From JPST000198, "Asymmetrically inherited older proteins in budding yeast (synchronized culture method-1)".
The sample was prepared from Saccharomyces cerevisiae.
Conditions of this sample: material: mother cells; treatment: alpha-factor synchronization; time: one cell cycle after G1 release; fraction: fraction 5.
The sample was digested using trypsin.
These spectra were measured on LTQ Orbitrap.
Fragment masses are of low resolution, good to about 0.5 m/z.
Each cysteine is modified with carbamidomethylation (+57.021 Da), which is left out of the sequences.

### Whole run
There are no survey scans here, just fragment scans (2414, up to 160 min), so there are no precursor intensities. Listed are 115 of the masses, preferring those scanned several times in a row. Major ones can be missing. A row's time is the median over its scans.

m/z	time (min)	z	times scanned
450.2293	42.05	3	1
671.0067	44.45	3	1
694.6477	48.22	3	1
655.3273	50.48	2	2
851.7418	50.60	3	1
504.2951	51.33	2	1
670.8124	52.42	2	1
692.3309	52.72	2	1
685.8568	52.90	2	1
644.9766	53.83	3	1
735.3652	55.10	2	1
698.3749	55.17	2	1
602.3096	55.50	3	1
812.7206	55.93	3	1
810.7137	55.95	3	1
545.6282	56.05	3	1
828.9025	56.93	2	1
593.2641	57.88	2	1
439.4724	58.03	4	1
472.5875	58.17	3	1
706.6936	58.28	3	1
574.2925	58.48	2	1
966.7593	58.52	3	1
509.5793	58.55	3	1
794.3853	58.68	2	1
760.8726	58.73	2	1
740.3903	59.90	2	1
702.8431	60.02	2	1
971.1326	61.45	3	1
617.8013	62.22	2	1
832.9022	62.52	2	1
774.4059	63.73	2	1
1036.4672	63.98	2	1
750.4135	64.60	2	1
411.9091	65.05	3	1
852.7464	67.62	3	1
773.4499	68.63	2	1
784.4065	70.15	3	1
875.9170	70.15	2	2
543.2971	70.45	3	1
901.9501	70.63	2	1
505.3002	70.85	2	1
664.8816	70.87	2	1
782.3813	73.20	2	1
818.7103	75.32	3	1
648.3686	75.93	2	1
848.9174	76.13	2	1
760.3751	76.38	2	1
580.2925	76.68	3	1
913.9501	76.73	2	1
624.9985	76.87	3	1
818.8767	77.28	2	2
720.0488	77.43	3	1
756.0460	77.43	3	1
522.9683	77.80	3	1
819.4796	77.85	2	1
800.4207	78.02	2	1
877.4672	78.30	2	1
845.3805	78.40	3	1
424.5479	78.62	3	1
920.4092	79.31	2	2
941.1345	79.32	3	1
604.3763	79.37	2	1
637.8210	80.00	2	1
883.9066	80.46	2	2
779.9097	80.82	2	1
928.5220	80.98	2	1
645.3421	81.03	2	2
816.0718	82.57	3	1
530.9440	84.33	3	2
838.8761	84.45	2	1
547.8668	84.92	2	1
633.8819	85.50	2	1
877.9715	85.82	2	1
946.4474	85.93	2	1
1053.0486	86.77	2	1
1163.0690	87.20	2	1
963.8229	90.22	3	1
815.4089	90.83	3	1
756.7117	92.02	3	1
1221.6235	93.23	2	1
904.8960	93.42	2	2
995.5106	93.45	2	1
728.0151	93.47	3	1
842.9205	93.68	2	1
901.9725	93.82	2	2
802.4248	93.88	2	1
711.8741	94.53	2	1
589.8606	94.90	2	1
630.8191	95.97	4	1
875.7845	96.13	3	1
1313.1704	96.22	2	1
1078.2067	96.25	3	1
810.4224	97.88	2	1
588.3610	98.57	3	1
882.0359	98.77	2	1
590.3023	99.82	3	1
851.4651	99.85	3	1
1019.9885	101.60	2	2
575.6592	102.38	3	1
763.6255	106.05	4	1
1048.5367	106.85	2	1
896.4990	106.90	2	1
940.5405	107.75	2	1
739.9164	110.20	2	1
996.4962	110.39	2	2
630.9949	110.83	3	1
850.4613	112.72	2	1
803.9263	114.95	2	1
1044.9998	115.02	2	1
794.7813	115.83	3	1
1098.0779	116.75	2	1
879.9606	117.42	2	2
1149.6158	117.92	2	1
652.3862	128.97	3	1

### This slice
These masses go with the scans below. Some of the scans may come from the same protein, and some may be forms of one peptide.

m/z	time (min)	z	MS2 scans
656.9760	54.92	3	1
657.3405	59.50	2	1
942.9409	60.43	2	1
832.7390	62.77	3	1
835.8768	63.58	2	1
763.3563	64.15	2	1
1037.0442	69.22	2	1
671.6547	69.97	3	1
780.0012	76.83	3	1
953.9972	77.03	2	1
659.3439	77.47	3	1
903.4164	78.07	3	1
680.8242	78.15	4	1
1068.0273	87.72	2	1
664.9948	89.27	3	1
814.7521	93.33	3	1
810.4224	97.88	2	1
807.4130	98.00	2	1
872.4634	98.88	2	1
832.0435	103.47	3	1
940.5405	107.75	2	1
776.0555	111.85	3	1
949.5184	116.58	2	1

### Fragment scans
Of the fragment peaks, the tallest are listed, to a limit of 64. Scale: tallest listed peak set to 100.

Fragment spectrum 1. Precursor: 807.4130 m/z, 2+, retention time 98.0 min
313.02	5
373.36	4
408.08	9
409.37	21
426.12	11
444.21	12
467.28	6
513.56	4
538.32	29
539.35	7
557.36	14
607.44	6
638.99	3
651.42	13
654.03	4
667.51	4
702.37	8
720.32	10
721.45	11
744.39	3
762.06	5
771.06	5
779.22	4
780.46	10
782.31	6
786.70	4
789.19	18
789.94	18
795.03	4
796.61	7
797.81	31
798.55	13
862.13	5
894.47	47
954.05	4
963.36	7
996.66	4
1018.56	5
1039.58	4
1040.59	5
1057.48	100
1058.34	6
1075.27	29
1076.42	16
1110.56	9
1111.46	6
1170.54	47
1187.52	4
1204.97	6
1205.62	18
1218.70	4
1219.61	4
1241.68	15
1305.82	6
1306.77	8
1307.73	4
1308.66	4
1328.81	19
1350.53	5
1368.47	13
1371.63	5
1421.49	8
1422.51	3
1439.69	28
Interpreted peaks:
- b4, 373.36
- y3, 409.37
- b5-H2O, 426.12
- b5, 444.21
- y4, 538.32
- b6, 557.36
- y5, 651.42
- b7-H2O, 702.37
- b7, 720.32
- y12++, 721.45
- y6, 780.46
- precursor-H2O++, 798.55
- y7, 894.47
- b9, 963.36
- y8-H2O, 1039.58
- y8, 1057.48
- y8 M+1, 1058.34
- y9, 1170.54
- b11-H2O, 1187.52
- b11, 1205.62
- y10, 1241.68
- y11, 1328.81
- b13, 1439.69
Interpretation: TAISAIYNELEYAR, 99%

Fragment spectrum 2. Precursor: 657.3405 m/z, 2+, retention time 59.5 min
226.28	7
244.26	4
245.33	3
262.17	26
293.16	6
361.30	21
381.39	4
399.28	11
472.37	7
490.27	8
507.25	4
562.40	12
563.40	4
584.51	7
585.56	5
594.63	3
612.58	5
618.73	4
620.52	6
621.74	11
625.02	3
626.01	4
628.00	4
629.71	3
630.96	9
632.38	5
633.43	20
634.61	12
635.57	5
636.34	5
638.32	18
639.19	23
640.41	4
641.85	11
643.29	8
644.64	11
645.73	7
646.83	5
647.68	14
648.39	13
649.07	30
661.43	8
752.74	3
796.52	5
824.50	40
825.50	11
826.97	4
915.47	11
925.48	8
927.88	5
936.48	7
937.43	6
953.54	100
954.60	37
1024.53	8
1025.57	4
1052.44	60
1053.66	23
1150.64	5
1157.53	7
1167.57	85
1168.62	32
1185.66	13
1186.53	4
Interpreted peaks:
- y2-H2O, 244.26
- y2, 262.17
- y3, 361.30
- b3-H2O, 381.39
- b3, 399.28
- y4-H2O, 472.37
- y4, 490.27
- b4, 562.40
- b4 M+1, 563.40
- a5, 633.43
- y5-NH3, 636.34
- precursor-H2O++, 648.39
- b5, 661.43
- a6, 796.52
- b6, 824.50
- b6 M+1, 825.50
- y7, 915.47
- a7, 925.48
- b7-NH3, 936.48
- b7, 953.54
- b7 M+1, 954.60
- b8, 1052.44
- b9-NH3, 1150.64
- y9, 1157.53
- b9, 1167.57
- b9 M+1, 1168.62
Interpretation: RLEYVYEVDK, 99%

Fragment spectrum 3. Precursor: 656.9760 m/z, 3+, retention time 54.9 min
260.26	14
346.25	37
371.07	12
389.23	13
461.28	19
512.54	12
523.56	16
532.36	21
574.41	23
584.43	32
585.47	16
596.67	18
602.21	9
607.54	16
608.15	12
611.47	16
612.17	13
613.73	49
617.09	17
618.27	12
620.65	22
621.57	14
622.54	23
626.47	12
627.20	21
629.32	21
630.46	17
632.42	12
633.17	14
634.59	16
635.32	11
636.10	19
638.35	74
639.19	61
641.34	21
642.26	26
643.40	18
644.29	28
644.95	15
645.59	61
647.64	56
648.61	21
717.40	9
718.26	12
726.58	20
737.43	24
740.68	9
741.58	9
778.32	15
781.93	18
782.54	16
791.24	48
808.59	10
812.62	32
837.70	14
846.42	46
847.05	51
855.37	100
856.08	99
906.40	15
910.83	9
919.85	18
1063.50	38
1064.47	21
Interpreted peaks:
- b2, 260.26
- y3, 346.25
- b3, 389.23
- y4, 461.28
- y10++, 532.36
- y5, 574.41
- y11++, 596.67
- y16+++, 613.73
- b11++, 617.09
- b5-H2O, 629.32
- y13++, 726.58
- y6, 737.43
- b6, 778.32
- y14++, 791.24
- y7, 808.59
- b14++, 812.62
- y15++, 855.37
- b7, 906.40
- y16++, 919.85
- y10, 1063.50
- y10 M+1, 1064.47
Interpretation: MKEEEMKPGTAYLDGNR, 99%

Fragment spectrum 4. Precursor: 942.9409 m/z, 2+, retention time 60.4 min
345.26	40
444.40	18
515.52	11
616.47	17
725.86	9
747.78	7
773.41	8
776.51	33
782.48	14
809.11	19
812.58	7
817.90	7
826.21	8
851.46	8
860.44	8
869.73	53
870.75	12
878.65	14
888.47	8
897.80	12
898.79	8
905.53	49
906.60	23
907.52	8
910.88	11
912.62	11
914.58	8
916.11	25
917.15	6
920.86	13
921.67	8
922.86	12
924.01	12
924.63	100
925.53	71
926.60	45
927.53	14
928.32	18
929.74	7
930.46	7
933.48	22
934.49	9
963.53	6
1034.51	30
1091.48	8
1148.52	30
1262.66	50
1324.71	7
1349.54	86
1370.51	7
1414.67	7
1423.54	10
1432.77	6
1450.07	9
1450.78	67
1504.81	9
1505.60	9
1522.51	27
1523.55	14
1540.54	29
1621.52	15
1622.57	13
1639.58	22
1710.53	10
Interpreted peaks:
- y3, 345.26
- y4, 444.40
- y5, 515.52
- y6, 616.47
- y13++, 725.86
- y14-H2O++, 773.41
- y7, 776.51
- y14++, 782.48
- y15-H2O++, 809.11
- y15++, 817.90
- b8, 851.46
- y8-NH3, 888.47
- y8, 905.53
- y8 M+1, 906.60
- b9-NH3, 963.53
- y9, 1034.51
- b10-H2O, 1091.48
- y10, 1148.52
- y11, 1262.66
- y12, 1349.54
- b12, 1370.51
- b13-H2O, 1423.54
- y13-H2O, 1432.77
- y13, 1450.78
- b14, 1540.54
- b15, 1639.58
Interpretation: YSALTSNNEECTAVVAR, 99%

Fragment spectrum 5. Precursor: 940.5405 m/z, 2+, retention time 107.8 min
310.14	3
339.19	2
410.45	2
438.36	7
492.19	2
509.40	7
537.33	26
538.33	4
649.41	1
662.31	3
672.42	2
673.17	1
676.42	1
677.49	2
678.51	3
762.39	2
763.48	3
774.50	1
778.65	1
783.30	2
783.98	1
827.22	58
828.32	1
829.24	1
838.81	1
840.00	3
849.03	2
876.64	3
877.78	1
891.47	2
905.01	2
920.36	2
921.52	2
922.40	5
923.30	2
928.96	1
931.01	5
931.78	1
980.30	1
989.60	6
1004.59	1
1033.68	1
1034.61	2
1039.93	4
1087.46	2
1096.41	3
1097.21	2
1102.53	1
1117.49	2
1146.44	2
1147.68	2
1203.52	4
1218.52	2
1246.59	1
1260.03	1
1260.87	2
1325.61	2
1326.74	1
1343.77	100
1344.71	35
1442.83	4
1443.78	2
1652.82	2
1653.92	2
Interpreted peaks:
- b5, 438.36
- a6, 509.40
- b6, 537.33
- b6 M+1, 538.33
- y6, 662.31
- y13++, 672.42
- y7, 763.48
- y16++, 827.22
- y9, 989.60
- y13, 1343.77
- y13 M+1, 1344.71
- y14, 1442.83
- y14 M+1, 1443.78
Interpretation: AGVPLVPGSLLITSVEEAK, 99%

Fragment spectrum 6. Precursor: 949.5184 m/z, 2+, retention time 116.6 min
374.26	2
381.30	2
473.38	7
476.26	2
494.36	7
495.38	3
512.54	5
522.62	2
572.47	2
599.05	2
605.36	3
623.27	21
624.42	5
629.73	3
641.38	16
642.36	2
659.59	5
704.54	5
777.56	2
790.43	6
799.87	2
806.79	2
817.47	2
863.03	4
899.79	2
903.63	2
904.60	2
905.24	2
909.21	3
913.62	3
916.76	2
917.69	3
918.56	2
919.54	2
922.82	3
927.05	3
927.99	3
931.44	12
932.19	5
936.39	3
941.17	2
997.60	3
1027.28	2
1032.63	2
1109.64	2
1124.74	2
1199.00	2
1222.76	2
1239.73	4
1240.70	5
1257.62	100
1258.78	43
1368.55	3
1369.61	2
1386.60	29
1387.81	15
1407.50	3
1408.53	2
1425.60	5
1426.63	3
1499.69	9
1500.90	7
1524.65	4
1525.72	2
Interpreted peaks:
- y3, 374.26
- b4-H2O, 381.30
- y4, 473.38
- b5-H2O, 494.36
- b5-H2O M+1, 495.38
- y5, 572.47
- b6-H2O, 623.27
- b6-H2O M+1, 624.42
- b6, 641.38
- y6, 659.59
- y7, 790.43
- y8, 903.63
- y9, 1032.63
- y11-NH3, 1240.70
- y11, 1257.62
- y11 M+1, 1258.78
- y12, 1386.60
- b13, 1425.60
- b13 M+1, 1426.63
- y13, 1499.69
- b14, 1524.65
- b14 M+1, 1525.72
Interpretation: TPSLLEPQEIMSVVLNK, 99%

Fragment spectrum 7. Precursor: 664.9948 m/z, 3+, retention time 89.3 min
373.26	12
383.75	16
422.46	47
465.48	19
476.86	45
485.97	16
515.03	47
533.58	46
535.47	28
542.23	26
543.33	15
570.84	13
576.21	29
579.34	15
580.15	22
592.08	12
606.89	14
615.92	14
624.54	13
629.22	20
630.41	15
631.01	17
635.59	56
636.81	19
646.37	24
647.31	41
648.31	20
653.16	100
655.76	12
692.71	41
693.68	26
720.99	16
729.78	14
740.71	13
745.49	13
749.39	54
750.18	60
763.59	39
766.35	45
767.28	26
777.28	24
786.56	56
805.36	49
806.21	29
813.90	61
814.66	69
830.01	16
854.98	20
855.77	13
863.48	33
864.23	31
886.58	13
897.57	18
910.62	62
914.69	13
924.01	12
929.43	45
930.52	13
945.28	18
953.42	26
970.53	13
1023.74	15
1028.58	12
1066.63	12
Interpreted peaks:
- y4, 422.46
- b8++, 485.97
- y5, 535.47
- b10++, 615.92
- y7, 763.59
- b13++, 786.56
- b14++, 830.01
- y8, 910.62
- b16++ or y16-H2O++, 924.01
- b8, 970.53
- y9, 1023.74
Interpretation: QQFHNEGEIFDILSTSK, 99%

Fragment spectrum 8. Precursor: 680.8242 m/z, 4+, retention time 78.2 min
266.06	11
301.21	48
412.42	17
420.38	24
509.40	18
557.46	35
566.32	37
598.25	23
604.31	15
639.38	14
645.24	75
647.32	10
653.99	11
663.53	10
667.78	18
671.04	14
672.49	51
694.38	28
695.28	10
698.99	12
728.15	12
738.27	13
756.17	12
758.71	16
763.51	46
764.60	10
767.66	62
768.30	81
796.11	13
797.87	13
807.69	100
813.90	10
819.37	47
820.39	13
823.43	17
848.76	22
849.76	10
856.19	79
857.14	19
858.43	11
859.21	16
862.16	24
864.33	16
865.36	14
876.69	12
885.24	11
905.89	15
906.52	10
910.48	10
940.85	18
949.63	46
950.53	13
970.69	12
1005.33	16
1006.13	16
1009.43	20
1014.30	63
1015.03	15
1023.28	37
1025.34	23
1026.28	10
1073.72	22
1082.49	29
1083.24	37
Interpreted peaks:
- y4, 420.38
- b4, 509.40
- y5, 557.46
- b5, 566.32
- b6, 694.38
- b6 M+1, 695.28
- y21+++, 819.37
- y14++, 848.76
- b8, 910.48
- y16++, 970.69
- y17++, 1014.30
- b18-H2O++, 1073.72
- b18++, 1082.49
Interpretation: HQNEGQSEDNK[Label:13C(6)]EEWGEFLHLPGK[Label:13C(6)], 99%

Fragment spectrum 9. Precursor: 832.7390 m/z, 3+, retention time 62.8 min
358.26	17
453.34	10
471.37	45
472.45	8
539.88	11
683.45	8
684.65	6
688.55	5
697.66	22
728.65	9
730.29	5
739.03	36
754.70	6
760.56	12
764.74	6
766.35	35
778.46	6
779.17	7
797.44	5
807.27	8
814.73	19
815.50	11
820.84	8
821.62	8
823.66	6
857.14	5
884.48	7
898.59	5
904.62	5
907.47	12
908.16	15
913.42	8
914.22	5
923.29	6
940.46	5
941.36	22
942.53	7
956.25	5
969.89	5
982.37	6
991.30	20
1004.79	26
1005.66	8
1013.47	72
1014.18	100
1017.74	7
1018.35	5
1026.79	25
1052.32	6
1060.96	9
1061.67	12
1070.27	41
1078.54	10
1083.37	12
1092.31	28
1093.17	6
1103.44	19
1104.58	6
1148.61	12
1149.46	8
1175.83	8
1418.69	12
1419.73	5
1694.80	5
Interpreted peaks:
- y3, 358.26
- y4-H2O, 453.34
- y4, 471.37
- y4 M+1, 472.45
- y10++, 539.88
- y6, 683.45
- y13-H2O++, 688.55
- y13++, 697.66
- y20+++, 728.65
- y21+++, 766.35
- b14++, 778.46
- y7, 797.44
- b15++, 807.27
- y8, 884.48
- b17-H2O++, 898.59
- b17++, 907.47
- y17++, 940.46
- y9, 941.36
- y9 M+1, 942.53
- b18++, 956.25
- y18++, 991.30
- b19++, 1013.47
- y19++, 1026.79
- b20-H2O++, 1060.96
- b20++, 1070.27
- y10, 1078.54
- y20++, 1092.31
- b10, 1103.44
- b10 M+1, 1104.58
- y21++, 1148.61
- b22++, 1175.83
- b13, 1418.69
- b13 M+1, 1419.73
Interpretation: SLLMATNKEDSLDHGSNPDLPNK, 99%

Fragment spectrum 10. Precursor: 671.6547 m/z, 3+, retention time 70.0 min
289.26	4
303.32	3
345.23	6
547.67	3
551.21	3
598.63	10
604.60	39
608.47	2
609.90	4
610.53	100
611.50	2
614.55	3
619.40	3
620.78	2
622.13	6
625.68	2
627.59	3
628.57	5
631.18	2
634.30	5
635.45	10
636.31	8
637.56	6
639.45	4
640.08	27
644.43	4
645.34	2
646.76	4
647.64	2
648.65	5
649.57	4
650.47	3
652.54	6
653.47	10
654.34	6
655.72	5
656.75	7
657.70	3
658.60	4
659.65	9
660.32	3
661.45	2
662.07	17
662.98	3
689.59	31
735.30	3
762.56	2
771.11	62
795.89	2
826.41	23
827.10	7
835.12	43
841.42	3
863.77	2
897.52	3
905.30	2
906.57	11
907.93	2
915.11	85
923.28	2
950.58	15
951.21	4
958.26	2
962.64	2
Interpreted peaks:
- y2, 303.32
- b3, 345.23
- y10++, 604.60
- y15+++ or b11-H2O++, 610.53
- y11++, 640.08
- y12++, 689.59
- b6, 735.30
- y13++, 771.11
- y14++, 835.12
- y15++, 915.11
- y16++, 950.58
Interpretation: LACQYVANGFLENDDRK, 99%

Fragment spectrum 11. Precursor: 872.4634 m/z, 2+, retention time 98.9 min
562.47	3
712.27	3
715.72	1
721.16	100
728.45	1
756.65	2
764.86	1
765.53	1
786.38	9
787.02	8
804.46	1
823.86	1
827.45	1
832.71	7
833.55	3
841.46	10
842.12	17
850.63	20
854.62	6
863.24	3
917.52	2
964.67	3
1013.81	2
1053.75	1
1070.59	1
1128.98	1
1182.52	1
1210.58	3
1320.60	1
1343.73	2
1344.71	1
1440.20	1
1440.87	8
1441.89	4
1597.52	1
Interpreted peaks:
- y5, 562.47
- y13++, 721.16
- y7-H2O or y14++, 786.38
- y7, 804.46
- y12, 1343.73
- y12 M+1, 1344.71
- y13, 1440.87
- y13 M+1, 1441.89
Interpretation: TAMPPTEVLLESIQSK, 99%

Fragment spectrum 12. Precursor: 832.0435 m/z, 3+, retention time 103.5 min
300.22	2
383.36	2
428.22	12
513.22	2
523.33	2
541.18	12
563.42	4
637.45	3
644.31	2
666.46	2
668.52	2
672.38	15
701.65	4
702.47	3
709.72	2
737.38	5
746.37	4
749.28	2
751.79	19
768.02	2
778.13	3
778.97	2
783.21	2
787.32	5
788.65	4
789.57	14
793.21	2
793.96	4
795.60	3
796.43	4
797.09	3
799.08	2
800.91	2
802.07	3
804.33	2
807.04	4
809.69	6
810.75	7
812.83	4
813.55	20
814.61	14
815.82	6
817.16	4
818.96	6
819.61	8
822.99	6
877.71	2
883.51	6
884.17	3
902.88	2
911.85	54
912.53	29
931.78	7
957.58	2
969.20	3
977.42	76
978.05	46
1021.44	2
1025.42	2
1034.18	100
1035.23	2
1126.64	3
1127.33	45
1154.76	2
Interpreted peaks:
- b4, 428.22
- b5-H2O, 523.33
- b5, 541.18
- y10++, 637.45
- b6, 672.38
- y12++, 737.38
- y18+++, 751.79
- y19+++, 789.57
- y13++, 818.96
- y14++, 883.51
- y15++, 911.85
- y16++, 977.42
- b9, 1021.44
- y17++, 1034.18
- y18++, 1127.33
Interpretation: GALWIMGEYAEGESEIQHCWK, 90%

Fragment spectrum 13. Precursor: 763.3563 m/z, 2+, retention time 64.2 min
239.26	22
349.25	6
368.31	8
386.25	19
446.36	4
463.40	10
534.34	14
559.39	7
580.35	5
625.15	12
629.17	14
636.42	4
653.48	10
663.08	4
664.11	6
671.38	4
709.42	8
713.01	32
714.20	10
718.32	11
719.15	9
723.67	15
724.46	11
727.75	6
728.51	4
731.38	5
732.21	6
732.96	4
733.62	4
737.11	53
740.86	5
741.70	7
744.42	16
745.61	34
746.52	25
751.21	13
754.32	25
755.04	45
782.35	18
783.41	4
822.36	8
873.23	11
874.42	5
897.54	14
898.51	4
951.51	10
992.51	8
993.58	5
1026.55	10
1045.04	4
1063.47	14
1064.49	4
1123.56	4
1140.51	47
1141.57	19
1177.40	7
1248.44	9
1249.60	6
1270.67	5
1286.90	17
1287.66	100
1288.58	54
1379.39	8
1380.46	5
Interpreted peaks:
- b2, 239.26
- b3-H2O, 368.31
- b3, 386.25
- b5, 629.17
- y6-NH3, 636.42
- y6, 653.48
- y12++, 713.01
- b6, 744.42
- precursor-H2O++, 754.32
- y7, 782.35
- y7 M+1, 783.41
- b7, 873.23
- b7 M+1, 874.42
- y8, 897.54
- y8 M+1, 898.51
- y9, 1026.55
- y10-NH3, 1123.56
- y10, 1140.51
- y10 M+1, 1141.57
- y11-NH3, 1270.67
- y11, 1287.66
- y11 M+1, 1288.58
Interpretation: THFNEDELANAMK[Label:13C(6)], 99%

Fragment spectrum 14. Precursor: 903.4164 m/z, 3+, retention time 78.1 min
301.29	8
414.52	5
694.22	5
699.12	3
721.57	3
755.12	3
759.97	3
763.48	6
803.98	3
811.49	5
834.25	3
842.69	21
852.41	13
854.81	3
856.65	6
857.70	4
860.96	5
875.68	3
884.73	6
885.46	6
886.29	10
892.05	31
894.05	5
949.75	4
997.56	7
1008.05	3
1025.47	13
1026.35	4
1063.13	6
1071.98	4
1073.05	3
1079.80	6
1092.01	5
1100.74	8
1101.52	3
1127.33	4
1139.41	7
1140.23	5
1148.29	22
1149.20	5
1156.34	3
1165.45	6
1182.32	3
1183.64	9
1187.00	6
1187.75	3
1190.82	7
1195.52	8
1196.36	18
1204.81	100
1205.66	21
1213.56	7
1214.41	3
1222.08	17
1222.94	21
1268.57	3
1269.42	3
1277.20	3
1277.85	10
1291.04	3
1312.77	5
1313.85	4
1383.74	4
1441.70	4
Relative to scan 8, the neutral mass is about 12.04 Da lighter. Shared peaks include that scan's b6. Shifted by that mass, divided by the ion's charge: scan 8's y14++ to 842.69, y17++ to 1008.05.
Interpreted peaks:
- y3, 301.29
- b6, 694.22
- y12++, 721.57
- y7, 811.49
- y14++, 842.69
- y9, 997.56
- y17++, 1008.05
- b9, 1025.47
- b9 M+1, 1026.35
- y18++, 1071.98
- y19++, 1100.74
- b10, 1139.41
- b10 M+1, 1140.23
- b19++, 1148.29
- y10, 1183.64
- b20-H2O++, 1195.52
- b20-NH3++, 1196.36
- b20++, 1204.81
- y21++, 1222.08
- y22-NH3++, 1277.85
- y11, 1312.77
- y11 M+1, 1313.85
- y12, 1441.70
Interpretation: HQNEGQSEDNKEEWGEFLHLPGK, 99%

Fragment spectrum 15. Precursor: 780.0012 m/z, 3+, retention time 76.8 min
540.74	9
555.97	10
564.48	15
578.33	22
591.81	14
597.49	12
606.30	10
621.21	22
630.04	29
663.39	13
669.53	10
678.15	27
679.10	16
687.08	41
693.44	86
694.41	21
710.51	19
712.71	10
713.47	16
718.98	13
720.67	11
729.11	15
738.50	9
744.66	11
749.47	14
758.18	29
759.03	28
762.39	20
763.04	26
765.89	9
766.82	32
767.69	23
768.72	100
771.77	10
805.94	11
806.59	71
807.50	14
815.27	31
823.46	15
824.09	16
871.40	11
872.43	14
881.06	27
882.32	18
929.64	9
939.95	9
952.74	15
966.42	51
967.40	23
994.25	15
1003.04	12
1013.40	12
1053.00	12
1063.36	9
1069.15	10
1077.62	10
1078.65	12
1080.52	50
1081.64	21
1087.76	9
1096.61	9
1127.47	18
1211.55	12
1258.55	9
Interpreted peaks:
- b10++, 564.48
- y5, 578.33
- b5 or y10-H2O++, 597.49
- y10++, 606.30
- b11++, 630.04
- y11++, 663.39
- b12++, 687.08
- y6, 693.44
- y6 M+1, 694.41
- b6, 710.51
- y12++, 729.11
- b7-H2O, 749.47
- b13++, 766.82
- y7, 806.59
- y7 M+1, 807.50
- y14++, 815.27
- b14++, 823.46
- y15++, 871.40
- b15++, 881.06
- b8, 882.32
- y16++, 939.95
- y8, 966.42
- y8 M+1, 967.40
- b9, 1013.40
- b18++, 1053.00
- y18++, 1077.62
- y9, 1080.52
- y9 M+1, 1081.64
- b19++, 1096.61
- b10, 1127.47
- y10, 1211.55
- b11, 1258.55
Interpretation: SPFQHIGDMNMNCIDNETSK, 99%

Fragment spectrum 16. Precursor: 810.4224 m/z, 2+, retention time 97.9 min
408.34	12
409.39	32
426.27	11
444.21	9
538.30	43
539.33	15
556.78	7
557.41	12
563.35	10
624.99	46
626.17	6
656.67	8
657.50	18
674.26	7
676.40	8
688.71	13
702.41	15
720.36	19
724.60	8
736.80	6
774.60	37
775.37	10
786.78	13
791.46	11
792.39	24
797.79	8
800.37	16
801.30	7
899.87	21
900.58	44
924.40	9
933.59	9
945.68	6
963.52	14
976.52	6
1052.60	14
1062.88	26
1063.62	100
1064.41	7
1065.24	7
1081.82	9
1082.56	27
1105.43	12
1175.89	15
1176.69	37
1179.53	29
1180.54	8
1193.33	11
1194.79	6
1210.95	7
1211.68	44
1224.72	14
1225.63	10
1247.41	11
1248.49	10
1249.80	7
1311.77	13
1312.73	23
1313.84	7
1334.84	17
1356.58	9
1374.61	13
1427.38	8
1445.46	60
Compared with scan 1, the neutral mass is about 6.02 Da heavier. Recurring here: scan 1's b5, b6, b7 and b9. Moved by the same mass: that scan's y5 to 657.50, y7 to 900.58, y8 to 1063.62, y9 to 1176.69, y11 to 1334.84.
Interpreted peaks:
- b5-H2O, 426.27
- b5, 444.21
- b6, 557.41
- y5, 657.50
- b7-H2O, 702.41
- b7, 720.36
- y12++, 724.60
- y7, 900.58
- b9-H2O, 945.68
- b9, 963.52
- y8, 1063.62
- y9, 1176.69
- y11, 1334.84
Interpretation: TAISAIYNELEYAR[Label:13C(6)], 99%

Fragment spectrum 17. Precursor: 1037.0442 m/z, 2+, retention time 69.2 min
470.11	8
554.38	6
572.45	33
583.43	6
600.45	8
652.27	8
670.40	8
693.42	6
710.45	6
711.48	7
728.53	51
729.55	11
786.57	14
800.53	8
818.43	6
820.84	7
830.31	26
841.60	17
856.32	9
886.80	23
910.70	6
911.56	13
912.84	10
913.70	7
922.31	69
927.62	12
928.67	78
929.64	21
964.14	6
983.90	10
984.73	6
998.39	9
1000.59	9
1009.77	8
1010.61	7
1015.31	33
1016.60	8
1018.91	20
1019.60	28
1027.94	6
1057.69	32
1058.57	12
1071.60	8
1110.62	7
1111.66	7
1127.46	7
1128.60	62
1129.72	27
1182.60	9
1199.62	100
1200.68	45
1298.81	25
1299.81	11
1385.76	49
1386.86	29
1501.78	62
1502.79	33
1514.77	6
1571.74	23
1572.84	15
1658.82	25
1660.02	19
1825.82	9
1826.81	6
Interpreted peaks:
- y5-H2O, 554.38
- y5, 572.45
- y11++, 600.45
- b7-H2O, 670.40
- y13++, 693.42
- y6-H2O, 710.45
- y6-NH3, 711.48
- y6, 728.53
- y6 M+1, 729.55
- y15++, 786.57
- y16++, 830.31
- y7, 841.60
- b9-H2O, 856.32
- y17++, 886.80
- y8-H2O, 910.70
- y8-NH3, 911.56
- y18++, 922.31
- b10-H2O, 927.62
- y8, 928.67
- y8 M+1, 929.64
- b19++, 964.14
- b11-H2O, 998.39
- b11, 1016.60
- precursor-H2O++, 1027.94
- y9, 1057.69
- y9 M+1, 1058.57
- y10-H2O, 1110.62
- y10-NH3, 1111.66
- b12-H2O, 1127.46
- y10, 1128.60
- y10 M+1, 1129.72
- y11-NH3, 1182.60
- y11, 1199.62
- y11 M+1, 1200.68
- y12, 1298.81
- y12 M+1, 1299.81
- y13, 1385.76
- y13 M+1, 1386.86
- b15, 1501.78
- b15 M+1, 1502.79
- y14, 1514.77
- y15, 1571.74
- y15 M+1, 1572.84
- y16, 1658.82
- y16 M+1, 1660.02
- b18, 1825.82
- b18 M+1, 1826.81
Interpretation: TEALSGESVAAESIRPNLTK, 99%

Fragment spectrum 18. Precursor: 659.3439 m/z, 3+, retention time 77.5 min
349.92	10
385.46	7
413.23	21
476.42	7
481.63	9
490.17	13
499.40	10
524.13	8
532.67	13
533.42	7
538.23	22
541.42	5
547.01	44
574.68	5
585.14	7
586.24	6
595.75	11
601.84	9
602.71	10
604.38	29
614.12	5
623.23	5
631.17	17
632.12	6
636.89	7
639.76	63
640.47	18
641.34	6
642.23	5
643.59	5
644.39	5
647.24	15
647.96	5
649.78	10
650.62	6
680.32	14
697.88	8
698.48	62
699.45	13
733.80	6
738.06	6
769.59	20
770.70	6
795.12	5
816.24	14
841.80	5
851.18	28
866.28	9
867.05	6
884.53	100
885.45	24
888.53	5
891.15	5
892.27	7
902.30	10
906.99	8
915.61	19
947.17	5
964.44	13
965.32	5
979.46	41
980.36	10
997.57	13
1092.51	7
Interpreted peaks:
- y6++, 349.92
- b4, 413.23
- y9++, 499.40
- b9-NH3++ or b9-H2O++, 538.23
- b5, 541.42
- b9++, 547.01
- b10-NH3++ or b10-H2O++, 595.75
- b10++, 604.38
- b11++, 639.76
- y6, 698.48
- y6 M+1, 699.45
- b13++, 738.06
- y7, 769.59
- y7 M+1, 770.70
- b7, 816.24
- b15++, 851.18
- y8, 884.53
- y8 M+1, 885.45
- b16++ or y16-H2O++, 915.61
- b8, 979.46
- b8 M+1, 980.36
- y9, 997.57
- b9, 1092.51
Interpretation: KANVQCDYIDAPVLLEK, 99%

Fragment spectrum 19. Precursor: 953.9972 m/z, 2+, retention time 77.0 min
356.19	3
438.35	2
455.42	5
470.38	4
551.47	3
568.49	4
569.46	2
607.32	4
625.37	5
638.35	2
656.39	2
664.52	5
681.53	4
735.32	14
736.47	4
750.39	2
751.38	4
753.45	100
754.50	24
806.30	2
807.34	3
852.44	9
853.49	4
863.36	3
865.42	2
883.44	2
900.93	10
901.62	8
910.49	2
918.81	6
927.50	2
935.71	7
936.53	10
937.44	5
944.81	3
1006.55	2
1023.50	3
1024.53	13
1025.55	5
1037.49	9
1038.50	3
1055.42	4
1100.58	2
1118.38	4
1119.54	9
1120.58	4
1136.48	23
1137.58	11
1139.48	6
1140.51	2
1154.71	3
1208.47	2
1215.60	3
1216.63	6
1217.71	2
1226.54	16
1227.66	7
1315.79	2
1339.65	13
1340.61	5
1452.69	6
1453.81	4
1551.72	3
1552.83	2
Interpreted peaks:
- b3, 356.19
- b4, 455.42
- y4, 470.38
- b5-NH3, 551.47
- b5, 568.49
- b5 M+1, 569.46
- y6-H2O, 638.35
- y6, 656.39
- b6-NH3, 664.52
- b6, 681.53
- y7-H2O, 735.32
- y7-H2O M+1, 736.47
- b7-NH3, 751.38
- y7, 753.45
- y7 M+1, 754.50
- y8, 852.44
- y8 M+1, 853.49
- b8, 883.44
- b9-H2O, 936.53
- y10-H2O, 1006.55
- y10, 1024.53
- y10 M+1, 1025.55
- b10-H2O, 1037.49
- y11, 1139.48
- y11 M+1, 1140.51
- b11, 1154.71
- y12-H2O, 1208.47
- y12, 1226.54
- y12 M+1, 1227.66
- y13, 1339.65
- y13 M+1, 1340.61
- y14, 1452.69
- y14 M+1, 1453.81
- y15, 1551.72
- y15 M+1, 1552.83
Interpretation: NLQVIISDATVPGEGEHK, 99%

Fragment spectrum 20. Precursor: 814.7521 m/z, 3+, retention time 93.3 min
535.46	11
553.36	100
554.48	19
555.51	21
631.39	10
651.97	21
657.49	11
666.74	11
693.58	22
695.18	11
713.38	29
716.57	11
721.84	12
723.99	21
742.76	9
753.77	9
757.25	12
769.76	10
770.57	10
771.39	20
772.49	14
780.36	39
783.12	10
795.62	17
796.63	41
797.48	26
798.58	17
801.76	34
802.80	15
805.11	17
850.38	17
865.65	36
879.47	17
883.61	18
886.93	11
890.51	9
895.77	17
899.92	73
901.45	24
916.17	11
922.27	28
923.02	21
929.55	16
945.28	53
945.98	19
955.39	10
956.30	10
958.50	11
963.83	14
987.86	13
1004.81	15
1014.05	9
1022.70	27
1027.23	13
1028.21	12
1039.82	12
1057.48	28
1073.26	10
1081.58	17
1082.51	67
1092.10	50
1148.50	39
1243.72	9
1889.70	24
Interpreted peaks:
- y5, 553.36
- y5 M+1, 554.48
- y12++, 693.58
- b6, 713.38
- b12++, 723.99
- y13++, 757.25
- b13-H2O++, 771.39
- b13++, 780.36
- y15++, 865.65
- y8, 883.61
- b15-H2O++, 886.93
- b15++, 895.77
- a8, 901.45
- y16++ or b8, 929.55
- b16++, 945.28
- b9, 1057.48
- b19++, 1092.10
- b20++, 1148.50
Interpretation: CTPLLQSEQPEYIACVPPVIK, 90%

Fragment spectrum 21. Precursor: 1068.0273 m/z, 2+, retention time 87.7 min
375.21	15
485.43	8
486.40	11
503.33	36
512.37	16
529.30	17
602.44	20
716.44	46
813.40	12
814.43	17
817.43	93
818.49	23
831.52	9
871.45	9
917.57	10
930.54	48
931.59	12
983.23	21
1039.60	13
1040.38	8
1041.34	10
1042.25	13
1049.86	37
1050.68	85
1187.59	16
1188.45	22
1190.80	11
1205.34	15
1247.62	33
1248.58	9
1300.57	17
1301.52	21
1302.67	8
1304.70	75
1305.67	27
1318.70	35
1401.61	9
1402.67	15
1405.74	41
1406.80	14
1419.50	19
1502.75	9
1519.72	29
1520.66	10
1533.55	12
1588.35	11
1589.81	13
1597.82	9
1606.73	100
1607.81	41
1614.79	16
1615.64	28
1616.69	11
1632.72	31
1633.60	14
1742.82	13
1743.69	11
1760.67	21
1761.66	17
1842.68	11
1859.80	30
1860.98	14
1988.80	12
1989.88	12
Interpreted peaks:
- y3, 375.21
- y4, 503.33
- b5-NH3, 512.37
- b5, 529.30
- y5, 602.44
- y6, 716.44
- b8-H2O, 813.40
- b8-NH3, 814.43
- y7, 817.43
- y7 M+1, 818.49
- b8, 831.52
- b9-NH3, 871.45
- y17++, 917.57
- y8, 930.54
- y8 M+1, 931.59
- y18++, 983.23
- y19++, 1039.60
- b12-H2O, 1187.59
- b12-NH3, 1188.45
- y10, 1190.80
- b12, 1205.34
- y11, 1247.62
- y11 M+1, 1248.58
- b13-H2O, 1300.57
- b13-NH3, 1301.52
- b13-NH3 M+1, 1302.67
- y12, 1304.70
- y12 M+1, 1305.67
- b13, 1318.70
- b14-H2O, 1401.61
- b14-NH3, 1402.67
- y13, 1405.74
- y13 M+1, 1406.80
- b14, 1419.50
- y14-NH3, 1502.75
- y14, 1519.72
- y14 M+1, 1520.66
- b15, 1533.55
- y15-NH3, 1589.81
- y15, 1606.73
- y15 M+1, 1607.81
- b16-H2O, 1614.79
- b16-NH3, 1615.64
- b16-NH3 M+1, 1616.69
- b16, 1632.72
- b16 M+1, 1633.60
- b17-H2O, 1742.82
- b17-H2O M+1, 1743.69
- b17, 1760.67
- b17 M+1, 1761.66
- b18, 1859.80
- b18 M+1, 1860.98
- b19, 1988.80
- b19 M+1, 1989.88
Interpretation: GIMNISNTGGEMLTNVQVEK, 99%

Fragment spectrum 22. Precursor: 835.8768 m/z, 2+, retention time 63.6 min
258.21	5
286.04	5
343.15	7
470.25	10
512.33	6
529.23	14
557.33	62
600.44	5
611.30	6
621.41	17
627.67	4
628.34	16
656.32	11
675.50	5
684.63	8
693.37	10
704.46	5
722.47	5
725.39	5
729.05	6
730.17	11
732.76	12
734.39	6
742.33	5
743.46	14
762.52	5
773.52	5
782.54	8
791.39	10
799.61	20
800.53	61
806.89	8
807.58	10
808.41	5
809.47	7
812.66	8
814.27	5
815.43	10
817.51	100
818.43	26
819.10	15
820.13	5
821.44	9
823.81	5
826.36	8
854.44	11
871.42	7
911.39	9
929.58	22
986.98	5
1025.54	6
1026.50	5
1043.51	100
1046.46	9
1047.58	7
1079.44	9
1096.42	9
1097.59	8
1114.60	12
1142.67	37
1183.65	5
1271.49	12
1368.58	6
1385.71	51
Interpreted peaks:
- a2, 258.21
- y3, 470.25
- b4-NH3, 512.33
- b4, 529.23
- y4, 557.33
- a5, 600.44
- b5-NH3, 611.30
- b5, 628.34
- y5, 656.32
- y12++, 693.37
- b6, 742.33
- y6, 743.46
- y7-H2O, 782.54
- y7, 800.53
- b7-NH3, 854.44
- b7, 871.42
- b8-NH3 or y8-H2O, 911.39
- y8, 929.58
- y9-H2O, 1025.54
- y9, 1043.51
- b10, 1114.60
- y10, 1142.67
- b11-H2O, 1183.65
- y11, 1271.49
- y12-NH3, 1368.58
- y12, 1385.71
Interpretation: WVNEVNEGSVSCYK, 99%

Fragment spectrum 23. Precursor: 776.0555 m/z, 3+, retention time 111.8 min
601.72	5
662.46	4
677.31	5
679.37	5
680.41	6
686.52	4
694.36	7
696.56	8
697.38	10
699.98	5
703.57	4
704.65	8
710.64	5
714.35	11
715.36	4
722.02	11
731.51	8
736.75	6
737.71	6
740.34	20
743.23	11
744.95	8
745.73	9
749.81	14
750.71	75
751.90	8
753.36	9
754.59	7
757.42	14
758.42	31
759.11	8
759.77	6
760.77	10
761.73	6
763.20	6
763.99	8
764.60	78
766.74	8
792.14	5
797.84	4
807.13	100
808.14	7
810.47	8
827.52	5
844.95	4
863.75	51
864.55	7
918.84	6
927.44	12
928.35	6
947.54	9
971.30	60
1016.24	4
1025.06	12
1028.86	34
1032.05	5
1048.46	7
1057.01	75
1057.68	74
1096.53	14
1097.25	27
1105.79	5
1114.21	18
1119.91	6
Interpreted peaks:
- y6-NH3 or b7-NH3, 697.38
- y6 or b7, 714.35
- y12++, 722.02
- y20+++, 743.23
- y13++ or b14++, 750.71
- y14++ or b15++, 807.13
- y15++ or b16++, 863.75
- y16++, 927.44
- y17++, 971.30
- y18++, 1028.86
- y19++, 1057.01
- y20++, 1114.21
Interpretation: VNGDSQILGNELCVILHGMEK, 90%

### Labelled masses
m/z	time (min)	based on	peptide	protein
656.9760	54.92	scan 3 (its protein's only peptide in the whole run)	MKEEEMKPGTAYLDGNR	NHA1 (rests on one peptide)
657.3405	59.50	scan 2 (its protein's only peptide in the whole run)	RLEYVYEVDK	RAP1 (rests on one peptide)
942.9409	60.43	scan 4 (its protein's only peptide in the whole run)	YSALTSNNEECTAVVAR	YFH7 (rests on one peptide)
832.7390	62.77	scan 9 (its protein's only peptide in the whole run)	SLLMATNKEDSLDHGSNPDLPNK	TWF1 (rests on one peptide)
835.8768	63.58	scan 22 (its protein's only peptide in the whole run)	WVNEVNEGSVSCYK	MRS6 (rests on one peptide)
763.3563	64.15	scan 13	THFNEDELANAMK[Label:13C(6)]	RGD2
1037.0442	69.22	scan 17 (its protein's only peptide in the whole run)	TEALSGESVAAESIRPNLTK	CDC11 (rests on one peptide)
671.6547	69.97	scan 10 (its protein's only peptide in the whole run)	LACQYVANGFLENDDRK	NUP170 (rests on one peptide)
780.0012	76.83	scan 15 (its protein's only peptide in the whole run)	SPFQHIGDMNMNCIDNETSK	MKS1 (rests on one peptide)
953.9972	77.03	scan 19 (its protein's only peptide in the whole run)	NLQVIISDATVPGEGEHK	RAT1 (rests on one peptide)
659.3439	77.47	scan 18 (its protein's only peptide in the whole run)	KANVQCDYIDAPVLLEK	FSH1 (rests on one peptide)
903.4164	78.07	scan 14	HQNEGQSEDNKEEWGEFLHLPGK	VPS1
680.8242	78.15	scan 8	HQNEGQSEDNK[Label:13C(6)]EEWGEFLHLPGK[Label:13C(6)]	VPS1
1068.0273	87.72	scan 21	GIMNISNTGGEMLTNVQVEK	ACL4
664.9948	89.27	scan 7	QQFHNEGEIFDILSTSK	RGD2
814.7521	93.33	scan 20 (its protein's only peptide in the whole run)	CTPLLQSEQPEYIACVPPVIK	ZRT3 (rests on one peptide)
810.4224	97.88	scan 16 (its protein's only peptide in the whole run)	TAISAIYNELEYAR[Label:13C(6)]	ATG26 (rests on one peptide)
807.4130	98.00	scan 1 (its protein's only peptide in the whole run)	TAISAIYNELEYAR	ATG26 (rests on one peptide)
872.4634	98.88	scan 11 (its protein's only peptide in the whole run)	TAMPPTEVLLESIQSK	CEF1 (rests on one peptide)
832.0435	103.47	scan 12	GALWIMGEYAEGESEIQHCWK	SEC26
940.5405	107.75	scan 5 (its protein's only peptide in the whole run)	AGVPLVPGSLLITSVEEAK	DUR1,2 (rests on one peptide)
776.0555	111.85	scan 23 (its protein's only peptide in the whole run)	VNGDSQILGNELCVILHGMEK	HSL7 (rests on one peptide)
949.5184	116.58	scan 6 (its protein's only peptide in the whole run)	TPSLLEPQEIMSVVLNK	ATG2 (rests on one peptide)

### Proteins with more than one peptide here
- Scans 7 and 13: 2 peptides of Rho-GTPase-activating protein RGD2 (RGD2, P43556). These scans cover residues 160-172 and 535-551 of its 714 residues.